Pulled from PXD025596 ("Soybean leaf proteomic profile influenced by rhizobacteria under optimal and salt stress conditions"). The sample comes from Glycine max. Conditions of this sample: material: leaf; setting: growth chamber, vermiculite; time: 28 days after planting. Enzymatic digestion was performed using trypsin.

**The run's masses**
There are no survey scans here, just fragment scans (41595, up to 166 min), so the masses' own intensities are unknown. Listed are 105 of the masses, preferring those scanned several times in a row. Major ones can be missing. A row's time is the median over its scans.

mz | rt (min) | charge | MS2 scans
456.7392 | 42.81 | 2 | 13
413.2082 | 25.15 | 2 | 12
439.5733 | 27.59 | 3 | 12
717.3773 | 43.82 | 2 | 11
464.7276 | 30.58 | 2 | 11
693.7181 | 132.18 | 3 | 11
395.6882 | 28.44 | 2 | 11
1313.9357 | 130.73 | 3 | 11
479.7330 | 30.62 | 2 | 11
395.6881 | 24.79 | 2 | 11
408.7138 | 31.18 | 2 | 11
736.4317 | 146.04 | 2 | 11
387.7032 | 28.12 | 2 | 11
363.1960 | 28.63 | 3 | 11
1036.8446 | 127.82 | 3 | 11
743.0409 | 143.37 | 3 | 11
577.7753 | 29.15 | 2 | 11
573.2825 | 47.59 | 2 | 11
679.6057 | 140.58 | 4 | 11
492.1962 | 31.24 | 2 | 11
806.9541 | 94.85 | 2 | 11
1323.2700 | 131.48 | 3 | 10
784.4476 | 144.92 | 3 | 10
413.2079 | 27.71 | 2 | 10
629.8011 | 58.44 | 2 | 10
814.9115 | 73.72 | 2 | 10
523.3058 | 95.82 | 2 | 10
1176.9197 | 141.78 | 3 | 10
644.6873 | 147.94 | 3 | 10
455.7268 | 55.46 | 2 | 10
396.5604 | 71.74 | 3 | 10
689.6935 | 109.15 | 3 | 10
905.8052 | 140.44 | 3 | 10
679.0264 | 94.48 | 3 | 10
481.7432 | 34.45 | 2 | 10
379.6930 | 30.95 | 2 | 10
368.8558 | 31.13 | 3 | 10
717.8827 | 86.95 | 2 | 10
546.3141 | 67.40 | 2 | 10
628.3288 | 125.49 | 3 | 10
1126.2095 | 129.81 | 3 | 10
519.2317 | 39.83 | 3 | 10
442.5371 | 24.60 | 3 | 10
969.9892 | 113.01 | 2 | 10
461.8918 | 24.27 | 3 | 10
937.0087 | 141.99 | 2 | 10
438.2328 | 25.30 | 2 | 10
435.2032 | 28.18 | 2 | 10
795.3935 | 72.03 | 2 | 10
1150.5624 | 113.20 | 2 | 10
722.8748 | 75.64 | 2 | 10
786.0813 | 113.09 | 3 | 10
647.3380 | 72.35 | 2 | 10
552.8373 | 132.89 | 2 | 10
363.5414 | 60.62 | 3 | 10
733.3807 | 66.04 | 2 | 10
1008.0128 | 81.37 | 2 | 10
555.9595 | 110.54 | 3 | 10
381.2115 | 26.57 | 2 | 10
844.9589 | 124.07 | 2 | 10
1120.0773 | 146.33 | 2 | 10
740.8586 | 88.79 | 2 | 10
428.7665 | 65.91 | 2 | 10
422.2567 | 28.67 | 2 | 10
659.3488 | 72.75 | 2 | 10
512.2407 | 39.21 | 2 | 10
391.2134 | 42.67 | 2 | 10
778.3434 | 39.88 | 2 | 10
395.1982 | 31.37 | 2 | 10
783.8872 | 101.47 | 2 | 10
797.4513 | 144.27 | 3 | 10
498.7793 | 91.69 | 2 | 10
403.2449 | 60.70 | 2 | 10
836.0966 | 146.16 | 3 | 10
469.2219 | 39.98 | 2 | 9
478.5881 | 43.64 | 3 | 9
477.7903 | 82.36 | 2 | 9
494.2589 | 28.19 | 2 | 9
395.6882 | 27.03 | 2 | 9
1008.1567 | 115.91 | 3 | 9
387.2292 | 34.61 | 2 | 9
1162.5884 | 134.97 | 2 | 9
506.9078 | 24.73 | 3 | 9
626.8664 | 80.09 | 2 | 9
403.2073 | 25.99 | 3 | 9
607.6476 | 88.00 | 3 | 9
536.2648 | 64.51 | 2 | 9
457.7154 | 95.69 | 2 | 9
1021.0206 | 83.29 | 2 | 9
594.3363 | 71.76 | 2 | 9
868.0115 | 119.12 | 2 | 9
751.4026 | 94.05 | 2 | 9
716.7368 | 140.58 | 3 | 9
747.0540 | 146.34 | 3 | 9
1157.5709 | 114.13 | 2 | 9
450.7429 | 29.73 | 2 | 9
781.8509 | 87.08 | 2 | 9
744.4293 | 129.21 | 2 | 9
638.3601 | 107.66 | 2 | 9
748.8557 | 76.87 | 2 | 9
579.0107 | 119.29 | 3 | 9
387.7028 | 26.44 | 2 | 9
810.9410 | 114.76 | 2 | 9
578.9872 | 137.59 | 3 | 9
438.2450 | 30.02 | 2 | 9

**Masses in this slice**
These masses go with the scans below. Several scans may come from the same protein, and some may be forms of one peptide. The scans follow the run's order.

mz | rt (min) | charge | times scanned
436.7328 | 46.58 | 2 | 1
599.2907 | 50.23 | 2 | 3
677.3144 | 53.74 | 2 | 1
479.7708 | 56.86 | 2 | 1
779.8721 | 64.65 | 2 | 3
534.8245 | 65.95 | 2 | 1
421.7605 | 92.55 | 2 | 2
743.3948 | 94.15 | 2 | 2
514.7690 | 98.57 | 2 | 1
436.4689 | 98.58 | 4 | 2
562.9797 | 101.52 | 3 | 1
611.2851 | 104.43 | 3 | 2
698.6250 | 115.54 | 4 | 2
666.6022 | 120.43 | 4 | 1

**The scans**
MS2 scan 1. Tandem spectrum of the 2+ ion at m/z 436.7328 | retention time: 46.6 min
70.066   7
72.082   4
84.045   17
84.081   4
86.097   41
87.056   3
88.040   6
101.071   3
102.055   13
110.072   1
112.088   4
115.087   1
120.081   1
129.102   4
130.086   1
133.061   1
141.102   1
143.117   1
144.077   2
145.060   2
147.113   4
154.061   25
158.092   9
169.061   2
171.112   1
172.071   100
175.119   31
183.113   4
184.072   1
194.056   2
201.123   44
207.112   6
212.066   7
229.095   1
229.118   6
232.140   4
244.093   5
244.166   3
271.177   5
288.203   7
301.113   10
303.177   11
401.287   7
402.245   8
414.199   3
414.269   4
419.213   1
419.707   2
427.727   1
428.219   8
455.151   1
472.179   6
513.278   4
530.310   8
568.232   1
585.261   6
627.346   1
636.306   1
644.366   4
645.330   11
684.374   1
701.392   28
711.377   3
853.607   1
Peak identities: 175.12 y1 +R | 402.25 y3 +QV | 701.39 y6 +EVA | 172.07 b2 +GN | 301.11 b3 +E | 158.09 y1-NH3 | 154.06 b2-H2O | 144.08 a2 | 427.73 precursor-H2O(2+) | 428.22 precursor-NH3(2+) | 143.12 int VA-CO | 171.11 int VA | 201.12 int EV-CO | 229.12 int EV | 244.09 int NE | 414.20 int NEVA | 72.08 V immonium | 84.05 E-H2O immonium | 87.06 N immonium | 101.07 Q immonium | 102.06 E immonium | 112.09 R-NH3 immonium
Peptide: GNEVAQVR (favoured)

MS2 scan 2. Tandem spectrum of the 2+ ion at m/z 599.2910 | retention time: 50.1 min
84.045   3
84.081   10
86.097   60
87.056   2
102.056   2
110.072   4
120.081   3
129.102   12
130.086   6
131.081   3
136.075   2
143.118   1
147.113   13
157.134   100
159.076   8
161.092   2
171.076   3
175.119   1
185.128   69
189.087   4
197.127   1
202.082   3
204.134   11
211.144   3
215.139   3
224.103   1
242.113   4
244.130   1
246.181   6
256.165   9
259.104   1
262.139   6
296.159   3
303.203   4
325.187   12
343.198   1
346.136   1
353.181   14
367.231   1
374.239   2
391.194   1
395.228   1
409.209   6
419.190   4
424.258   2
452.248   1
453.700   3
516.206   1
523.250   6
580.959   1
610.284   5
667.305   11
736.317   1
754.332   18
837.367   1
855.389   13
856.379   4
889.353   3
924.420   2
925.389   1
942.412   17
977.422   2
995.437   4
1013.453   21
Peak identities: 147.11 y1 +K | 262.14 y2 +D | 409.21 y3 +F | 523.25 y4 +N | 610.28 y5 +S | 667.31 y6 +G | 754.33 y7 +S | 855.39 y8 +T | 942.41 y9 +S | 1013.45 y10 +A | 185.13 b2 +AL | 256.17 b3 +A | 343.20 b4 +S | 129.10 y1-H2O | 130.09 y1-NH3 | 244.13 y2-H2O | 391.19 y3-H2O | 736.32 y7-H2O | 837.37 y8-H2O | 419.19 y8-H2O(2+) | 925.39 y9-NH3 | 995.44 y10-H2O | 325.19 b4-H2O | 157.13 a2 | 131.08 int AS-CO | 159.08 int AS | 161.09 int ST-CO | 171.08 int ST-H2O | 189.09 int ST | 202.08 int SN | 259.10 int GSN | 346.14 int SGSN | 84.08 K-NH3 immonium | 86.10 L/I immonium | 87.06 N immonium | 120.08 F immonium
Peptide: ALASTSGSNFDK (secure)

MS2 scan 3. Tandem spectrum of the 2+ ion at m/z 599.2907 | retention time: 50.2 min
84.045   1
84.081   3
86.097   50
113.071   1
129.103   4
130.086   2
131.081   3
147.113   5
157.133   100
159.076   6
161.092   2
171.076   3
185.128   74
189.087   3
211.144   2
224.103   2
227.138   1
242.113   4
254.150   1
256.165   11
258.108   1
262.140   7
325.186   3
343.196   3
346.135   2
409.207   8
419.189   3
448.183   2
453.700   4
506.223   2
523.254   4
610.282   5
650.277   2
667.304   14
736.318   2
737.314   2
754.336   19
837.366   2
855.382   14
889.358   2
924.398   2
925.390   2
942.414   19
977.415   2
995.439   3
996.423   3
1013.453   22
The same precursor as scan 2 and at about the same time. Recurring here: that scan's y3, y4, y5, y6, y7, y8, y9 and y10.
Peak identities: 147.11 y1 +K | 262.14 y2 +D | 409.21 y3 +F | 523.25 y4 +N | 610.28 y5 +S | 667.30 y6 +G | 754.34 y7 +S | 855.38 y8 +T | 942.41 y9 +S | 1013.45 y10 +A | 185.13 b2 +AL | 256.17 b3 +A | 343.20 b4 +S | 129.10 y1-H2O | 130.09 y1-NH3 | 506.22 y4-NH3 | 650.28 y6-NH3 | 736.32 y7-H2O | 737.31 y7-NH3 | 837.37 y8-H2O | 419.19 y8-H2O(2+) | 924.40 y9-H2O | 925.39 y9-NH3 | 995.44 y10-H2O | 996.42 y10-NH3 | 325.19 b4-H2O | 157.13 a2 | 131.08 int AS-CO | 159.08 int AS | 161.09 int ST-CO | 171.08 int ST-H2O | 189.09 int ST | 346.14 int SGSN | 84.08 K-NH3 immonium | 86.10 L/I immonium
Peptide: ALASTSGSNFDK (secure)

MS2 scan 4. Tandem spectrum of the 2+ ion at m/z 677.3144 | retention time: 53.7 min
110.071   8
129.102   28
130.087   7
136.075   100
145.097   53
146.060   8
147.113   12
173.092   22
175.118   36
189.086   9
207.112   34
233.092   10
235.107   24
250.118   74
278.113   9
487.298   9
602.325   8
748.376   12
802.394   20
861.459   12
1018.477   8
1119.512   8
Peak identities: 175.12 y1 +R | 487.30 y4 +QAI | 602.33 y5 +D | 1018.48 y9 | 235.11 b2 +YA | 207.11 a2 | 145.10 int AT-CO | 173.09 int AT | 189.09 int TS | 136.08 Y immonium
Peptide: YATSEEADQAIR (secure)

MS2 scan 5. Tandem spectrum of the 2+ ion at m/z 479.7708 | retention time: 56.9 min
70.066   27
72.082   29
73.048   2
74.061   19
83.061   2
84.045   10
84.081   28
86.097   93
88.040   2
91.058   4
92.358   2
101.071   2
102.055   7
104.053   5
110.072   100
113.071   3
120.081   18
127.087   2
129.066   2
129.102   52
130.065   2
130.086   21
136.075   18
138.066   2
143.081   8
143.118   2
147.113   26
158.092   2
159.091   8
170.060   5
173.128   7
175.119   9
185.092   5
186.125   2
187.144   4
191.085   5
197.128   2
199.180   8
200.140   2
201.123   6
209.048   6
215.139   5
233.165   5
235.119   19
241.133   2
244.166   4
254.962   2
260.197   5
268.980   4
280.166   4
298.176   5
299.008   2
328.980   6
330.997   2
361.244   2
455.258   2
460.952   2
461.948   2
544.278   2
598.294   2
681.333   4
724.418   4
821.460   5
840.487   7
Peak identities: 147.11 y1 +K | 260.20 y2 +I | 361.24 y3 +T | 724.42 y6 +SIY | 235.12 b2 +HP | 598.29 b5 +SIY | 129.10 y1-H2O | 130.09 y1-NH3 | 681.33 b6-H2O | 173.13 int SI-CO | 185.09 int PS | 187.14 int TI-CO | 197.13 int TI-H2O | 201.12 int SI | 215.14 int TI | 280.17 int PSI-H2O | 298.18 int PSI | 70.07 P immonium | 74.06 T immonium | 84.08 K-NH3 immonium | 86.10 L/I immonium | 110.07 H immonium | 136.08 Y immonium
Peptide: HPSIYTIK (probable)

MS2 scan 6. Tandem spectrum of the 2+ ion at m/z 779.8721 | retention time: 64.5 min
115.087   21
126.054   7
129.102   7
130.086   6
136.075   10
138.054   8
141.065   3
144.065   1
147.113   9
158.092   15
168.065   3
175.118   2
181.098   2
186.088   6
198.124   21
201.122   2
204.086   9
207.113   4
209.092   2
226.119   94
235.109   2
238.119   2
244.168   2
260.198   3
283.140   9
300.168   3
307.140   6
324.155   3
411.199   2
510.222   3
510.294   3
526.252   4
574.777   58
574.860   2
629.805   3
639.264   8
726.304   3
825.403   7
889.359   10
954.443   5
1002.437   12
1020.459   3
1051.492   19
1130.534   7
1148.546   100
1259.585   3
Peak identities: 147.11 y1 +K | 260.20 y2 +I | 510.29 y4 +SY | 825.40 y7 +GEE | 954.44 y8 +E | 1051.49 y9 +P | 526.25 y9(2+) | 1148.55 y10 +P | 574.78 y10(2+) | 186.09 b2 +NA | 283.14 b3 +P | 411.20 b4 +Q | 129.10 y1-H2O | 130.09 y1-NH3 | 1130.53 y10-H2O | 1259.59 y11-NH3 | 629.81 y11-H2O(2+) | 158.09 a2 | 198.12 int PQ-CO | 226.12 int PQ | 324.16 int PPE | 510.22 int PPEGE | 639.26 int PPEGEE | 136.08 Y immonium
Peptide: NAPQPPEGEESYIK (secure)

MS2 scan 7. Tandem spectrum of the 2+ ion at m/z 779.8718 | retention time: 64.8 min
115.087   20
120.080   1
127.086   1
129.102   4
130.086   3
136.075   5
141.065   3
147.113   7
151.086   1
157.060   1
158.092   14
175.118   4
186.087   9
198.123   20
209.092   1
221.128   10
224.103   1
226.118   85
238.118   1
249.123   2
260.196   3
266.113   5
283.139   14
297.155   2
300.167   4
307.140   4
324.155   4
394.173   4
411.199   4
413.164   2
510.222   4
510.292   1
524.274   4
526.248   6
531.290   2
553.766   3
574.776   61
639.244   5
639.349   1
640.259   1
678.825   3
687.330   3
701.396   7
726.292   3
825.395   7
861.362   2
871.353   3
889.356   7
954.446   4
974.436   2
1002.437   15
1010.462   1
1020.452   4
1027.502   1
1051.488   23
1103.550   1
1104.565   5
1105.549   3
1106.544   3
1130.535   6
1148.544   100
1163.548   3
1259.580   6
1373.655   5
Same precursor as scan 6 and at about the same time. Shared peaks include that scan's y2, y4, y7, y8, y9, y9(2+), y10 and y10(2+).
Peak identities: 147.11 y1 +K | 260.20 y2 +I | 510.29 y4 +SY | 825.40 y7 +GEE | 954.45 y8 +E | 1051.49 y9 +P | 526.25 y9(2+) | 1148.54 y10 +P | 574.78 y10(2+) | 1373.66 y12 +PQ | 687.33 y12(2+) | 186.09 b2 +NA | 283.14 b3 +P | 411.20 b4 +Q | 129.10 y1-H2O | 130.09 y1-NH3 | 1130.54 y10-H2O | 1259.58 y11-NH3 | 678.83 y12-NH3(2+) | 266.11 b3-NH3 | 394.17 b4-NH3 | 158.09 a2 | 198.12 int PQ-CO | 226.12 int PQ | 297.16 int APQ | 324.16 int PPE | 413.16 int PEGE | 510.22 int PPEGE | 136.08 Y immonium
Peptide: NAPQPPEGEESYIK (secure)

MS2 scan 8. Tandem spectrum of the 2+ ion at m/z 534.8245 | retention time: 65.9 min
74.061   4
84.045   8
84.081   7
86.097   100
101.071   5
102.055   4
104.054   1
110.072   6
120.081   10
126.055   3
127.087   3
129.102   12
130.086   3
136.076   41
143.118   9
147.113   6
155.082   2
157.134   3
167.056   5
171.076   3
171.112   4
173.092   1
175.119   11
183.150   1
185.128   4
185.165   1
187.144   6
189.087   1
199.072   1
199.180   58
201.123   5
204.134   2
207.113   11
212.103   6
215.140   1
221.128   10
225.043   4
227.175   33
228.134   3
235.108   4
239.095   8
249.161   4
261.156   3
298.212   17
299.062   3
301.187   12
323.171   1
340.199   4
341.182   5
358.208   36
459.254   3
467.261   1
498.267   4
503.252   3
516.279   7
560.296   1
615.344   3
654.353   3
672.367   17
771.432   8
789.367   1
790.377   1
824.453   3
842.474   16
Peak identities: 147.11 y1 +K | 261.16 y2 +N | 358.21 y3 +P | 459.25 y4 +T | 516.28 y5 +G | 615.34 y6 +V | 672.37 y7 +G | 771.43 y8 +V | 842.47 y9 +A | 227.18 b2 +LI | 298.21 b3 +A | 129.10 y1-H2O | 130.09 y1-NH3 | 340.20 y3-H2O | 341.18 y3-NH3 | 498.27 y5-H2O | 654.35 y7-H2O | 824.45 y9-H2O | 199.18 a2 | 143.12 int AV-CO | 157.13 int IA-CO | 171.11 int AV | 185.13 int IA | 212.10 int PN | 228.13 int AVG | 74.06 T immonium | 84.08 K-NH3 immonium | 86.10 L/I immonium
Peptide: LIAVGVGTPNK (secure)

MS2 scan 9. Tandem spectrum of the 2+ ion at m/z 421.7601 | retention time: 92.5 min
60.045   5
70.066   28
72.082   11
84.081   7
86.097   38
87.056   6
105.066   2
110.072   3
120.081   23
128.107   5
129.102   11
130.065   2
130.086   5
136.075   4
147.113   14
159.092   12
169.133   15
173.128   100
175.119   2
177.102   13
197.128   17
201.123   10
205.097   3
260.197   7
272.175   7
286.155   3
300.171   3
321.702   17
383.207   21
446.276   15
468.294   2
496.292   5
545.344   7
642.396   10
Peak identities: 147.11 y1 +K | 260.20 y2 +L | 446.28 y3 +W | 545.34 y4 +V | 642.40 y5 +P | 321.70 y5(2+) | 201.12 b2 +SI | 129.10 y1-H2O | 130.09 y1-NH3 | 60.05 a1 | 173.13 a2 | 169.13 int PV-CO | 197.13 int PV | 272.18 int WL-CO | 286.16 int VW | 300.17 int WL | 383.21 int PVW | 496.29 int IPVW | 70.07 P immonium | 72.08 V immonium | 84.08 K-NH3 immonium | 86.10 L/I immonium | 159.09 W immonium
Peptide: SIPVWLK (probable)

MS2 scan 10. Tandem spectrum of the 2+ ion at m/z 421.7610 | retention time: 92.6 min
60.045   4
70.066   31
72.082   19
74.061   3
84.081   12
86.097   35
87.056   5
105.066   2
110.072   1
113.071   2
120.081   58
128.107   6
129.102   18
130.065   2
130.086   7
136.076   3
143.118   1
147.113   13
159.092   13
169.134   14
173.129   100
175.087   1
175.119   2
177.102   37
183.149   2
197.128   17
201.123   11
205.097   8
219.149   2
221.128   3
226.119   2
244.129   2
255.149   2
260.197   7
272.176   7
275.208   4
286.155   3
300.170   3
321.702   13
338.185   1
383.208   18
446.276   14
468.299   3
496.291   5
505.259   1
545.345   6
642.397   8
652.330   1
Same precursor as scan 9 and at about the same time. Recurring here: scan 9's b2, y1, y2, y3, y4, y5 and y5(2+).
Peak identities: 147.11 y1 +K | 260.20 y2 +L | 446.28 y3 +W | 545.35 y4 +V | 642.40 y5 +P | 321.70 y5(2+) | 201.12 b2 +SI | 129.10 y1-H2O | 130.09 y1-NH3 | 60.05 a1 | 173.13 a2 | 169.13 int PV-CO | 197.13 int PV | 272.18 int WL-CO | 286.16 int VW | 300.17 int WL | 383.21 int PVW | 496.29 int IPVW | 70.07 P immonium | 72.08 V immonium | 84.08 K-NH3 immonium | 86.10 L/I immonium | 159.09 W immonium
Peptide: SIPVWLK (probable)

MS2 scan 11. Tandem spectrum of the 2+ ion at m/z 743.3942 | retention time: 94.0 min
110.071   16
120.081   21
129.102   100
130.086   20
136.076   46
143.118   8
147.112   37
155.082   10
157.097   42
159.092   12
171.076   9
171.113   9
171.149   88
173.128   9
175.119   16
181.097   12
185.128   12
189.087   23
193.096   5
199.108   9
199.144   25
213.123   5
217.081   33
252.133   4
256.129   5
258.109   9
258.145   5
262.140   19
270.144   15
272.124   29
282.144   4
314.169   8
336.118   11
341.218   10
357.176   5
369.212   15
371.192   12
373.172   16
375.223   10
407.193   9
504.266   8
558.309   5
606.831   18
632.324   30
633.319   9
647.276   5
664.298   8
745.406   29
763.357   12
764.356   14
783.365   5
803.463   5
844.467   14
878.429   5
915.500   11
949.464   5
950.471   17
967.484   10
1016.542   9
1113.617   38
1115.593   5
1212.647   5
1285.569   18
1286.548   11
Peak identities: 147.11 y1 +K | 262.14 y2 +D | 375.22 y3 +I | 504.27 y4 +E | 632.32 y6 +GA | 745.41 y7 +L | 1113.62 y11 | 157.10 b2 +GV | 272.12 b3 +D | 373.17 b4 +T | 130.09 y1-NH3 | 129.10 a2 | 252.13 int PTA-H2O | 258.11 int GAE | 270.14 int PTA | 341.22 int AVLG | 369.21 int PTAV
Peptide: GVDTPTAVLGAEIDK (secure)
Likely also present: VVDGYSVVQEMEK, 2+, precursor 741.86. Ions: 199.14 b2 | 314.17 b3 | 371.19 b4 | 407.19 y3 | 664.30 y5 | 949.46 y8

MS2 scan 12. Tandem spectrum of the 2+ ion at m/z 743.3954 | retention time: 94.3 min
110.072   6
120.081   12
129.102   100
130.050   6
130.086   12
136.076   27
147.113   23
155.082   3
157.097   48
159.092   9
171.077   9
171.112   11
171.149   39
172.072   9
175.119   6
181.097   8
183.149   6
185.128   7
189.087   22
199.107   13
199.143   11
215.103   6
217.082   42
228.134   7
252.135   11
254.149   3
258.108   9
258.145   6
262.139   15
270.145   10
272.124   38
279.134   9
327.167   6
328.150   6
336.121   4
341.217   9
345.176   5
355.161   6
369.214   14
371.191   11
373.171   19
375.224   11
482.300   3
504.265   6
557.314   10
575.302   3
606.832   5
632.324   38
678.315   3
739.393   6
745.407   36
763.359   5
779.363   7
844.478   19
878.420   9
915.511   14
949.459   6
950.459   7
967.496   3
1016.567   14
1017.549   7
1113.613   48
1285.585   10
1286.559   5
The same precursor as scan 11 and at about the same time. Recurring here: that scan's b4, y1, y2, y3, y4, y6, y7 and y11.
Peak identities: 147.11 y1 +K | 262.14 y2 +D | 375.22 y3 +I | 504.27 y4 +E | 575.30 y5 +A | 632.32 y6 +G | 745.41 y7 +L | 844.48 y8 +V | 915.51 y9 +A | 1016.57 y10 +T | 1113.61 y11 +P | 557.31 y11(2+) | 157.10 b2 +GV | 272.12 b3 +D | 373.17 b4 +T | 130.09 y1-NH3 | 355.16 b4-H2O | 129.10 a2 | 345.18 a4 | 171.11 int AV | 181.10 int TP-H2O | 189.09 int DT-CO | 199.11 int TP | 215.10 int VD | 217.08 int DT | 252.14 int PTA-H2O | 258.11 int GAE | 270.15 int PTA | 341.22 int AVLG | 369.21 int PTAV | 371.19 int TPTA | 482.30 int PTAVL
Peptide: GVDTPTAVLGAEIDK (secure)

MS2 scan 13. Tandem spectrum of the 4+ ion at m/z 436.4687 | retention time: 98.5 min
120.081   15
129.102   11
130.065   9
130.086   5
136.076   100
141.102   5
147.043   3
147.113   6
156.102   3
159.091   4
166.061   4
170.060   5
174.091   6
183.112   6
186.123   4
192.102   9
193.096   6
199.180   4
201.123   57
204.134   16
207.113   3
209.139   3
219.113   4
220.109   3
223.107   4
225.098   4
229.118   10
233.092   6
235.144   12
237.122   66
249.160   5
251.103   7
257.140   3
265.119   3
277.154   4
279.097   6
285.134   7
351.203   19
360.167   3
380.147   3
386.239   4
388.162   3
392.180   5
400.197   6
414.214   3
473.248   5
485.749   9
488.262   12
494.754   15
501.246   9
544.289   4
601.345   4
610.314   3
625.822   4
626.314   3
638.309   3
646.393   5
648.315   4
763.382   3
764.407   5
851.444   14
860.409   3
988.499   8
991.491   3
Peak identities: 147.11 y1 +K | 204.13 y2 +G | 351.20 y3 +F | 488.26 y4 +H | 601.35 y5 +L | 201.12 y5(3+) | 764.41 y6 +Y | 851.44 y7 +S | 988.50 y8 +H | 494.75 y8(2+) | 544.29 y9(2+) +V | 625.82 y10(2+) +Y | 265.12 b2 +TY | 380.15 b3 +D | 129.10 y1-H2O | 130.09 y1-NH3 | 186.12 y2-H2O | 485.75 y8-H2O(2+) | 237.12 a2 | 223.11 int SY-CO | 225.10 int HS | 229.12 int DL | 233.09 int SY-H2O | 249.16 int LY-CO | 251.10 int SY | 257.14 int HF-CO | 277.15 int LY | 279.10 int YD | 285.13 int HF | 388.16 int HSY | 392.18 int YDL | 400.20 int YVH | 414.21 int YLH | 501.25 int HSYL | 120.08 F immonium | 136.08 Y immonium
Peptide: TYDLYVHSYLHFGK (secure)

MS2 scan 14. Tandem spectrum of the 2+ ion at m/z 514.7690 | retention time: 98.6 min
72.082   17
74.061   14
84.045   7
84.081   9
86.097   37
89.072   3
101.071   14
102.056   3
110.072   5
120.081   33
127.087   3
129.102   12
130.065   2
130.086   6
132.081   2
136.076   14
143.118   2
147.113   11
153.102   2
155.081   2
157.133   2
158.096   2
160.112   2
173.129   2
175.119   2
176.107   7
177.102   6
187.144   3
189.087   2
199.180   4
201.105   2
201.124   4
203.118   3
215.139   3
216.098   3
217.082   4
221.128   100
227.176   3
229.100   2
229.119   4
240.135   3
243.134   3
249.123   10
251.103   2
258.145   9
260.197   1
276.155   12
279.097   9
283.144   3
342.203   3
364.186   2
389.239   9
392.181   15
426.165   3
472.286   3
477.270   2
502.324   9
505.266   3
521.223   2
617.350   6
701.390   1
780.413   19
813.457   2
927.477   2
Peak identities: 147.11 y1 +K | 276.16 y2 +E | 389.24 y3 +L | 502.32 y4 +L | 617.35 y5 +D | 780.41 y6 +Y | 927.48 y7 +F | 249.12 b2 +TF | 129.10 y1-H2O | 130.09 y1-NH3 | 258.15 y2-H2O | 74.06 a1 | 221.13 a2 | 199.18 int LL-CO | 201.12 int DL-CO | 215.14 int LE-CO | 227.18 int LL | 229.12 int DL | 243.13 int LE | 251.10 int YD-CO | 279.10 int YD | 342.20 int DLL | 392.18 int YDL | 426.17 int FYD | 505.27 int YDLL | 84.05 E-H2O immonium | 84.08 K-NH3 immonium | 86.10 L/I immonium | 102.06 E immonium | 120.08 F immonium | 136.08 Y immonium
Peptide: TFYDLLEK (secure)

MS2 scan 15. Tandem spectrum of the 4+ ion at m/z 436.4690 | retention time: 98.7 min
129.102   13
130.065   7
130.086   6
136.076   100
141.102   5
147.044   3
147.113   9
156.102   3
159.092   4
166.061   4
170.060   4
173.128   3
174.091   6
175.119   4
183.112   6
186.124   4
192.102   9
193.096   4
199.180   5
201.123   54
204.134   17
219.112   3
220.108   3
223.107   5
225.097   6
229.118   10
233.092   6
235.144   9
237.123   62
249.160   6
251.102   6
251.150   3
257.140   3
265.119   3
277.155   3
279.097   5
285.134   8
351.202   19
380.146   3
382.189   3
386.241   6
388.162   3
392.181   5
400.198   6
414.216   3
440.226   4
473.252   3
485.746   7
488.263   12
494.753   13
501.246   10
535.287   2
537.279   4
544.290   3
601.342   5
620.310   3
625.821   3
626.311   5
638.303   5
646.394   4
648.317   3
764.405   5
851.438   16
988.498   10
Same precursor as scan 13 and at about the same time. Recurring here: scan 13's y5, y5(3+), y6, y7, y8, y8(2+), y9(2+) and y10(2+).
Peak identities: 147.11 y1 +K | 204.13 y2 +G | 351.20 y3 +F | 488.26 y4 +H | 601.34 y5 +L | 201.12 y5(3+) | 764.41 y6 +Y | 851.44 y7 +S | 988.50 y8 +H | 494.75 y8(2+) | 544.29 y9(2+) +V | 625.82 y10(2+) +Y | 265.12 b2 +TY | 380.15 b3 +D | 129.10 y1-H2O | 130.09 y1-NH3 | 186.12 y2-H2O | 485.75 y8-H2O(2+) | 535.29 y9-H2O(2+) | 237.12 a2 | 223.11 int SY-CO | 225.10 int HS | 229.12 int DL | 233.09 int SY-H2O | 249.16 int LY-CO | 251.10 int SY | 251.15 int LH | 257.14 int HF-CO | 277.16 int LY | 279.10 int YD | 285.13 int HF | 388.16 int HSY | 392.18 int YDL | 400.20 int YVH | 414.22 int YLH | 501.25 int HSYL | 136.08 Y immonium
Peptide: TYDLYVHSYLHFGK (secure)

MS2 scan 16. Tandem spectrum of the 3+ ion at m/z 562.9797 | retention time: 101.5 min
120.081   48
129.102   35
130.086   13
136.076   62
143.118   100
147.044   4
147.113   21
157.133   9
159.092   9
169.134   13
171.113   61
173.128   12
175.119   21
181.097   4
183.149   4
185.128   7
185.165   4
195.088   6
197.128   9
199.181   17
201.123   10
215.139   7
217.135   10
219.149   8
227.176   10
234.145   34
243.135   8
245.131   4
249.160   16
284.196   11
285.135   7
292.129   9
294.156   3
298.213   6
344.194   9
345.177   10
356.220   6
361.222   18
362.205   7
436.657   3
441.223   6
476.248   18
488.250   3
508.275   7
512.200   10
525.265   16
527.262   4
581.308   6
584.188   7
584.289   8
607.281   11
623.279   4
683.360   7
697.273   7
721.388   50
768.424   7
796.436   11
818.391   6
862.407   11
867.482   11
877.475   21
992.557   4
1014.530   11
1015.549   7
Peak identities: 147.11 y1 +K | 234.15 y2 +S | 362.21 y3 +Q | 525.27 y4 +Y | 721.39 y6 +PV | 877.48 y8 +GV | 1014.53 y9 +H | 581.31 y10(2+) +F | 171.11 b2 +VA | 284.20 b3 +L | 867.48 b8 | 129.10 y1-H2O | 130.09 y1-NH3 | 344.19 y3-H2O | 345.18 y3-NH3 | 143.12 a2 | 157.13 int AL-CO | 169.13 int VP-CO | 185.13 int AL | 195.09 int HG | 197.13 int VP | 199.18 int LL-CO | 215.14 int LE-CO | 227.18 int LL | 243.14 int LE | 285.14 int FH | 292.13 int YQ | 294.16 int HGV | 298.21 int ALL | 356.22 int LLE | 441.22 int FHGV | 488.25 int PVYQ | 527.26 int LEFH | 120.08 F immonium | 136.08 Y immonium
Peptide: VALLEFHGVPVYQSK (secure)

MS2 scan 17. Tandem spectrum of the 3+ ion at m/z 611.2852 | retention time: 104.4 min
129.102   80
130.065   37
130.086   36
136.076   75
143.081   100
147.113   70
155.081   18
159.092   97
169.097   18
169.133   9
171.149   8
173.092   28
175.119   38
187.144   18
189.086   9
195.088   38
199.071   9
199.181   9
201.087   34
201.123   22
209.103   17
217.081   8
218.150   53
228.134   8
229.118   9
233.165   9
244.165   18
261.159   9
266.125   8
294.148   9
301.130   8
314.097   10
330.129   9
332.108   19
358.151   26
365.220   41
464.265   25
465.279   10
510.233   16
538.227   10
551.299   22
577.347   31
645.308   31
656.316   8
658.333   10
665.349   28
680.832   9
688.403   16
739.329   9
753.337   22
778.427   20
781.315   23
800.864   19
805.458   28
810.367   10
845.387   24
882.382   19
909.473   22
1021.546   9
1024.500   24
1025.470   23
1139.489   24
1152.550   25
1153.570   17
Peak identities: 147.11 y1 +K | 218.15 y2 +A | 365.22 y3 +F | 551.30 y4 +W | 665.35 y5 +N | 778.43 y6 +L | 909.47 y7 +M | 1024.50 y8 +D | 1152.55 y9 +Q | 645.31 y10(2+) +H | 680.83 y11(2+) +A | 845.39 y14(2+) +AEE | 143.08 b2 +AA | 129.10 y1-H2O | 130.09 y1-NH3 | 201.12 y2-NH3 | 800.86 y13-H2O(2+) | 173.09 int AE-CO | 201.09 int AE | 209.10 int AH | 228.13 int LN | 266.13 int HQ | 301.13 int NW | 330.13 int AEE | 159.09 W immonium
Peptide: AAAEEAHQDMLNWFAK (secure)

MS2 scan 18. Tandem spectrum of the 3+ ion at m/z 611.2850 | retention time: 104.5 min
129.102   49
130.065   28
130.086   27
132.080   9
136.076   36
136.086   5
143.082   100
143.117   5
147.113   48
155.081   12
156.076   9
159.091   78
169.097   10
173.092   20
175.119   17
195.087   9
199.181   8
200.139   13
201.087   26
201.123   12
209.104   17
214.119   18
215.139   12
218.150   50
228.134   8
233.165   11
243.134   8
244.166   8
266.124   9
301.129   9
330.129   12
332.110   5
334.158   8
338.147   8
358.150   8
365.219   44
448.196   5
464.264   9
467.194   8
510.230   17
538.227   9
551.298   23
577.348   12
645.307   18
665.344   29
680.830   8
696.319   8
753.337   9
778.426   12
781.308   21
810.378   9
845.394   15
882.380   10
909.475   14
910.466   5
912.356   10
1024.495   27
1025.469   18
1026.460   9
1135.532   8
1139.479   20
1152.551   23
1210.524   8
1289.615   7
Same precursor as scan 17 and at about the same time. Recurring here: that scan's y5, y6, y7, y8, y9, y10(2+), y11(2+) and y14(2+).
Peak identities: 147.11 y1 +K | 218.15 y2 +A | 365.22 y3 +F | 551.30 y4 +W | 665.34 y5 +N | 778.43 y6 +L | 909.48 y7 +M | 1024.50 y8 +D | 1152.55 y9 +Q | 1289.62 y10 +H | 645.31 y10(2+) | 680.83 y11(2+) +A | 845.39 y14(2+) +AEE | 143.08 b2 +AA | 214.12 b3 +A | 129.10 y1-H2O | 130.09 y1-NH3 | 200.14 y2-H2O | 201.12 y2-NH3 | 1135.53 y9-NH3 | 173.09 int AE-CO | 201.09 int AE | 209.10 int AH | 228.13 int LN | 266.12 int HQ | 301.13 int NW | 330.13 int AEE | 334.16 int WF | 338.15 int EAH | 448.20 int NWF | 159.09 W immonium
Peptide: AAAEEAHQDMLNWFAK (secure)

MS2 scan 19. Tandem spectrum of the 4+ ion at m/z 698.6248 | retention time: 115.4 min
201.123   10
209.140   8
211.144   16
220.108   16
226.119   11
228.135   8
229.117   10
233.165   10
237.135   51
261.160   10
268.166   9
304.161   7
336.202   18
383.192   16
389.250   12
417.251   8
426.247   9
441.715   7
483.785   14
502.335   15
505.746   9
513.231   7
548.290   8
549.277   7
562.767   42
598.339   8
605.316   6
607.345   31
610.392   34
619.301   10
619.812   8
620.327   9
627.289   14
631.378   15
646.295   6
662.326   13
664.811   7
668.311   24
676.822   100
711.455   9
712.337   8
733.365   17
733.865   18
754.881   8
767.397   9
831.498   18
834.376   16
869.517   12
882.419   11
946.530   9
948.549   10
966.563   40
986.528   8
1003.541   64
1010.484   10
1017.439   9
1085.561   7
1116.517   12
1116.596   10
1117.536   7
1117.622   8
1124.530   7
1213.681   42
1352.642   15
Peak identities: 389.25 y3 +NKK | 502.34 y4 +L | 631.38 y5 +E | 831.50 y7 +SL | 946.53 y8 +D | 1003.54 y9 +G | 1213.68 y11 +PI | 607.35 y11(2+) | 237.14 b2 +VH | 336.20 b3 +V | 620.33 b5 +FH | 767.40 b6 +F | 882.42 b7 +D | 441.72 b7(2+) | 1010.48 b8 +Q | 505.75 b8(2+) | 1124.53 b9 +N | 562.77 b9(2+) | 1352.64 b11 +LD | 676.82 b11(2+) | 733.37 b12(2+) +L | 598.34 y11-H2O(2+) | 668.31 b11-NH3(2+) | 209.14 a2 | 201.12 int SL | 211.14 int LP | 228.14 int NL | 229.12 int LD | 268.17 int PIG | 383.19 int PIGD | 733.87 b12(2+)+i
Peptide: VHVFHFDQNLDLLPIGDSLELNKK (secure)

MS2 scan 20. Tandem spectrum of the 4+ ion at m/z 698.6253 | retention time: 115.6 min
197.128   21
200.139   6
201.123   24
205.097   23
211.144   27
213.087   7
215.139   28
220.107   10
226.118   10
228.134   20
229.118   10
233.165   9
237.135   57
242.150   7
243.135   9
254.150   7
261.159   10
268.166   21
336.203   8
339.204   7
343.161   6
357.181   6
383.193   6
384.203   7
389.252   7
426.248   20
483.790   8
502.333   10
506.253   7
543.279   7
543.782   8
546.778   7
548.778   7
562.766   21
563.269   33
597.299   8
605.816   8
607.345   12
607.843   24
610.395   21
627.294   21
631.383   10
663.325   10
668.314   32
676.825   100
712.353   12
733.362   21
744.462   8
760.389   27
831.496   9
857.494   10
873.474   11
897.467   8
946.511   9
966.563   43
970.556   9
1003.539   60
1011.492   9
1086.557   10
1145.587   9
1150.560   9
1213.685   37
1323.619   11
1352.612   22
Same precursor as scan 19 and at about the same time. Shared peaks include scan 19's y3, y4, y5, y7, y8, y9, y11 and y11(2+).
Peak identities: 389.25 y3 +NKK | 502.33 y4 +L | 631.38 y5 +E | 744.46 y6 +L | 831.50 y7 +S | 946.51 y8 +D | 1003.54 y9 +G | 1213.69 y11 +PI | 607.35 y11(2+) | 237.14 b2 +VH | 336.20 b3 +V | 384.20 b6(2+) +FHF | 562.77 b9(2+) +DQN | 1352.61 b11 +LD | 676.83 b11(2+) | 733.36 b12(2+) +L | 1145.59 b20(2+) | 668.31 b11-NH3(2+) | 200.14 int NL-CO | 201.12 int SL | 211.14 int LP | 215.14 int LE-CO | 228.13 int NL | 229.12 int LD | 243.14 int LE | 268.17 int PIG | 343.16 int NLD | 383.19 int PIGD
Peptide: VHVFHFDQNLDLLPIGDSLELNKK (secure)

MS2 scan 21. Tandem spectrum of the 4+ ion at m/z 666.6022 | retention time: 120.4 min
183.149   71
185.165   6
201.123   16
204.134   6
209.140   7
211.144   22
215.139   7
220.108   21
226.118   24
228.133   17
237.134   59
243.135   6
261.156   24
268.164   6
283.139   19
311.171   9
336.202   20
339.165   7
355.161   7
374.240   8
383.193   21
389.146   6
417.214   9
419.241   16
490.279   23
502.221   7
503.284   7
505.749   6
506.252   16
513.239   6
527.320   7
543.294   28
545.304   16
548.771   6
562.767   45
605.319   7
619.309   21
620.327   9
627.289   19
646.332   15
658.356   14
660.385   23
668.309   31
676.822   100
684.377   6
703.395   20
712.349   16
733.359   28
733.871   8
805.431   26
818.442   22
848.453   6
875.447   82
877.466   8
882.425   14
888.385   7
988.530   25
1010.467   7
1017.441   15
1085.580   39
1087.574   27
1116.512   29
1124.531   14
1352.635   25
Compared with scan 19, the neutral mass is about 128.09 Da lighter. The peaks in common include scan 19's b5, b7, b8(2+), b9, b9(2+), b11, b11(2+) and b12(2+). Moved by the same mass: scan 19's y3 to 261.16 (y2 here), y4 to 374.24 (y3 here), y5 to 503.28 (y4 here), y7 to 703.40 (y6 here), y9 to 875.45 (y8 here).
Peak identities: 261.16 y2 +NK | 374.24 y3 +L | 503.28 y4 +E | 703.40 y6 +SL | 875.45 y8 +GD | 988.53 y9 +I | 1085.58 y10 +P | 543.29 y10(2+) | 237.13 b2 +VH | 336.20 b3 +V | 620.33 b5 +FH | 882.43 b7 +FD | 505.75 b8(2+) +Q | 1124.53 b9 +N | 562.77 b9(2+) | 619.31 b10(2+) +L | 1352.64 b11 +D | 676.82 b11(2+) | 733.36 b12(2+) +L | 668.31 b11-NH3(2+) | 209.14 a2 | 183.15 int LP-CO | 201.12 int SL | 211.14 int LP | 215.14 int LE-CO | 228.13 int NL | 243.14 int LE | 268.16 int PIG | 383.19 int PIGD
Peptide: VHVFHFDQNLDLLPIGDSLELNK (secure)

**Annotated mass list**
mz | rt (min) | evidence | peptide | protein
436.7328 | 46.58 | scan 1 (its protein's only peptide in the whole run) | GNEVAQVR (uncertain) | Uncharacterized protein (I1LY66), if the peptide is right (rests on one peptide)
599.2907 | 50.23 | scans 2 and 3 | ALASTSGSNFDK | Apyrase (A0A368UK88)
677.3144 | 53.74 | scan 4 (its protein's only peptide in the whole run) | YATSEEADQAIR | Flowering time control protein FCA (I1KMP5) (rests on one peptide)
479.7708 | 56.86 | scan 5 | HPSIYTIK | FAS1 domain-containing protein (A0A368UGI6)
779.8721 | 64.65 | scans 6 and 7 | NAPQPPEGEESYIK | Apyrase (A0A368UK88)
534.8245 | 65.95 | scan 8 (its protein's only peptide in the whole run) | LIAVGVGTPNK | Thioredoxin domain-containing protein (C6TES2) (rests on one peptide)
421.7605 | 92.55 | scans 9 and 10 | SIPVWLK | Dienelactone hydrolase domain-containing protein (A0A0R4J5G6)
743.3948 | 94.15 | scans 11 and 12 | GVDTPTAVLGAEIDK | Dienelactone hydrolase domain-containing protein (A0A0R4J5G6)
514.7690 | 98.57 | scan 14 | TFYDLLEK | Cytochrome c oxidase subunit 5C (I1L7P7)
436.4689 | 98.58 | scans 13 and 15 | TYDLYVHSYLHFGK | Apyrase (A0A368UK88)
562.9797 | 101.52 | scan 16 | VALLEFHGVPVYQSK | FAS1 domain-containing protein (A0A368UGI6)
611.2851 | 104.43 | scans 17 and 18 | AAAEEAHQDMLNWFAK | Dienelactone hydrolase domain-containing protein (A0A0R4J5G6)
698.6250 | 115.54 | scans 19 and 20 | VHVFHFDQNLDLLPIGDSLELNKK | Apyrase (A0A368UK88)
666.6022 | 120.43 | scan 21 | VHVFHFDQNLDLLPIGDSLELNK | Apyrase (A0A368UK88)

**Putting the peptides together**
- Scans 2, 3, 6, 7, 13, 15, 19, 20 and 21: 5 peptides of Apyrase (LOC100784833, A0A368UK88). These scans cover residues 62-85, 219-232, 240-253 and 289-300 of its 459 residues.
- Scans 5 and 16: 2 peptides of FAS1 domain-containing protein (GLYMA_18G076600, A0A368UGI6). These scans cover residues 73-80 and 246-260 of its 308 residues.
- Scans 9, 10, 11, 12, 17 and 18: 3 peptides of Dienelactone hydrolase domain-containing protein (LOC100803221, A0A0R4J5G6). These scans cover residues 88-94, 159-173 and 221-236 of its 239 residues.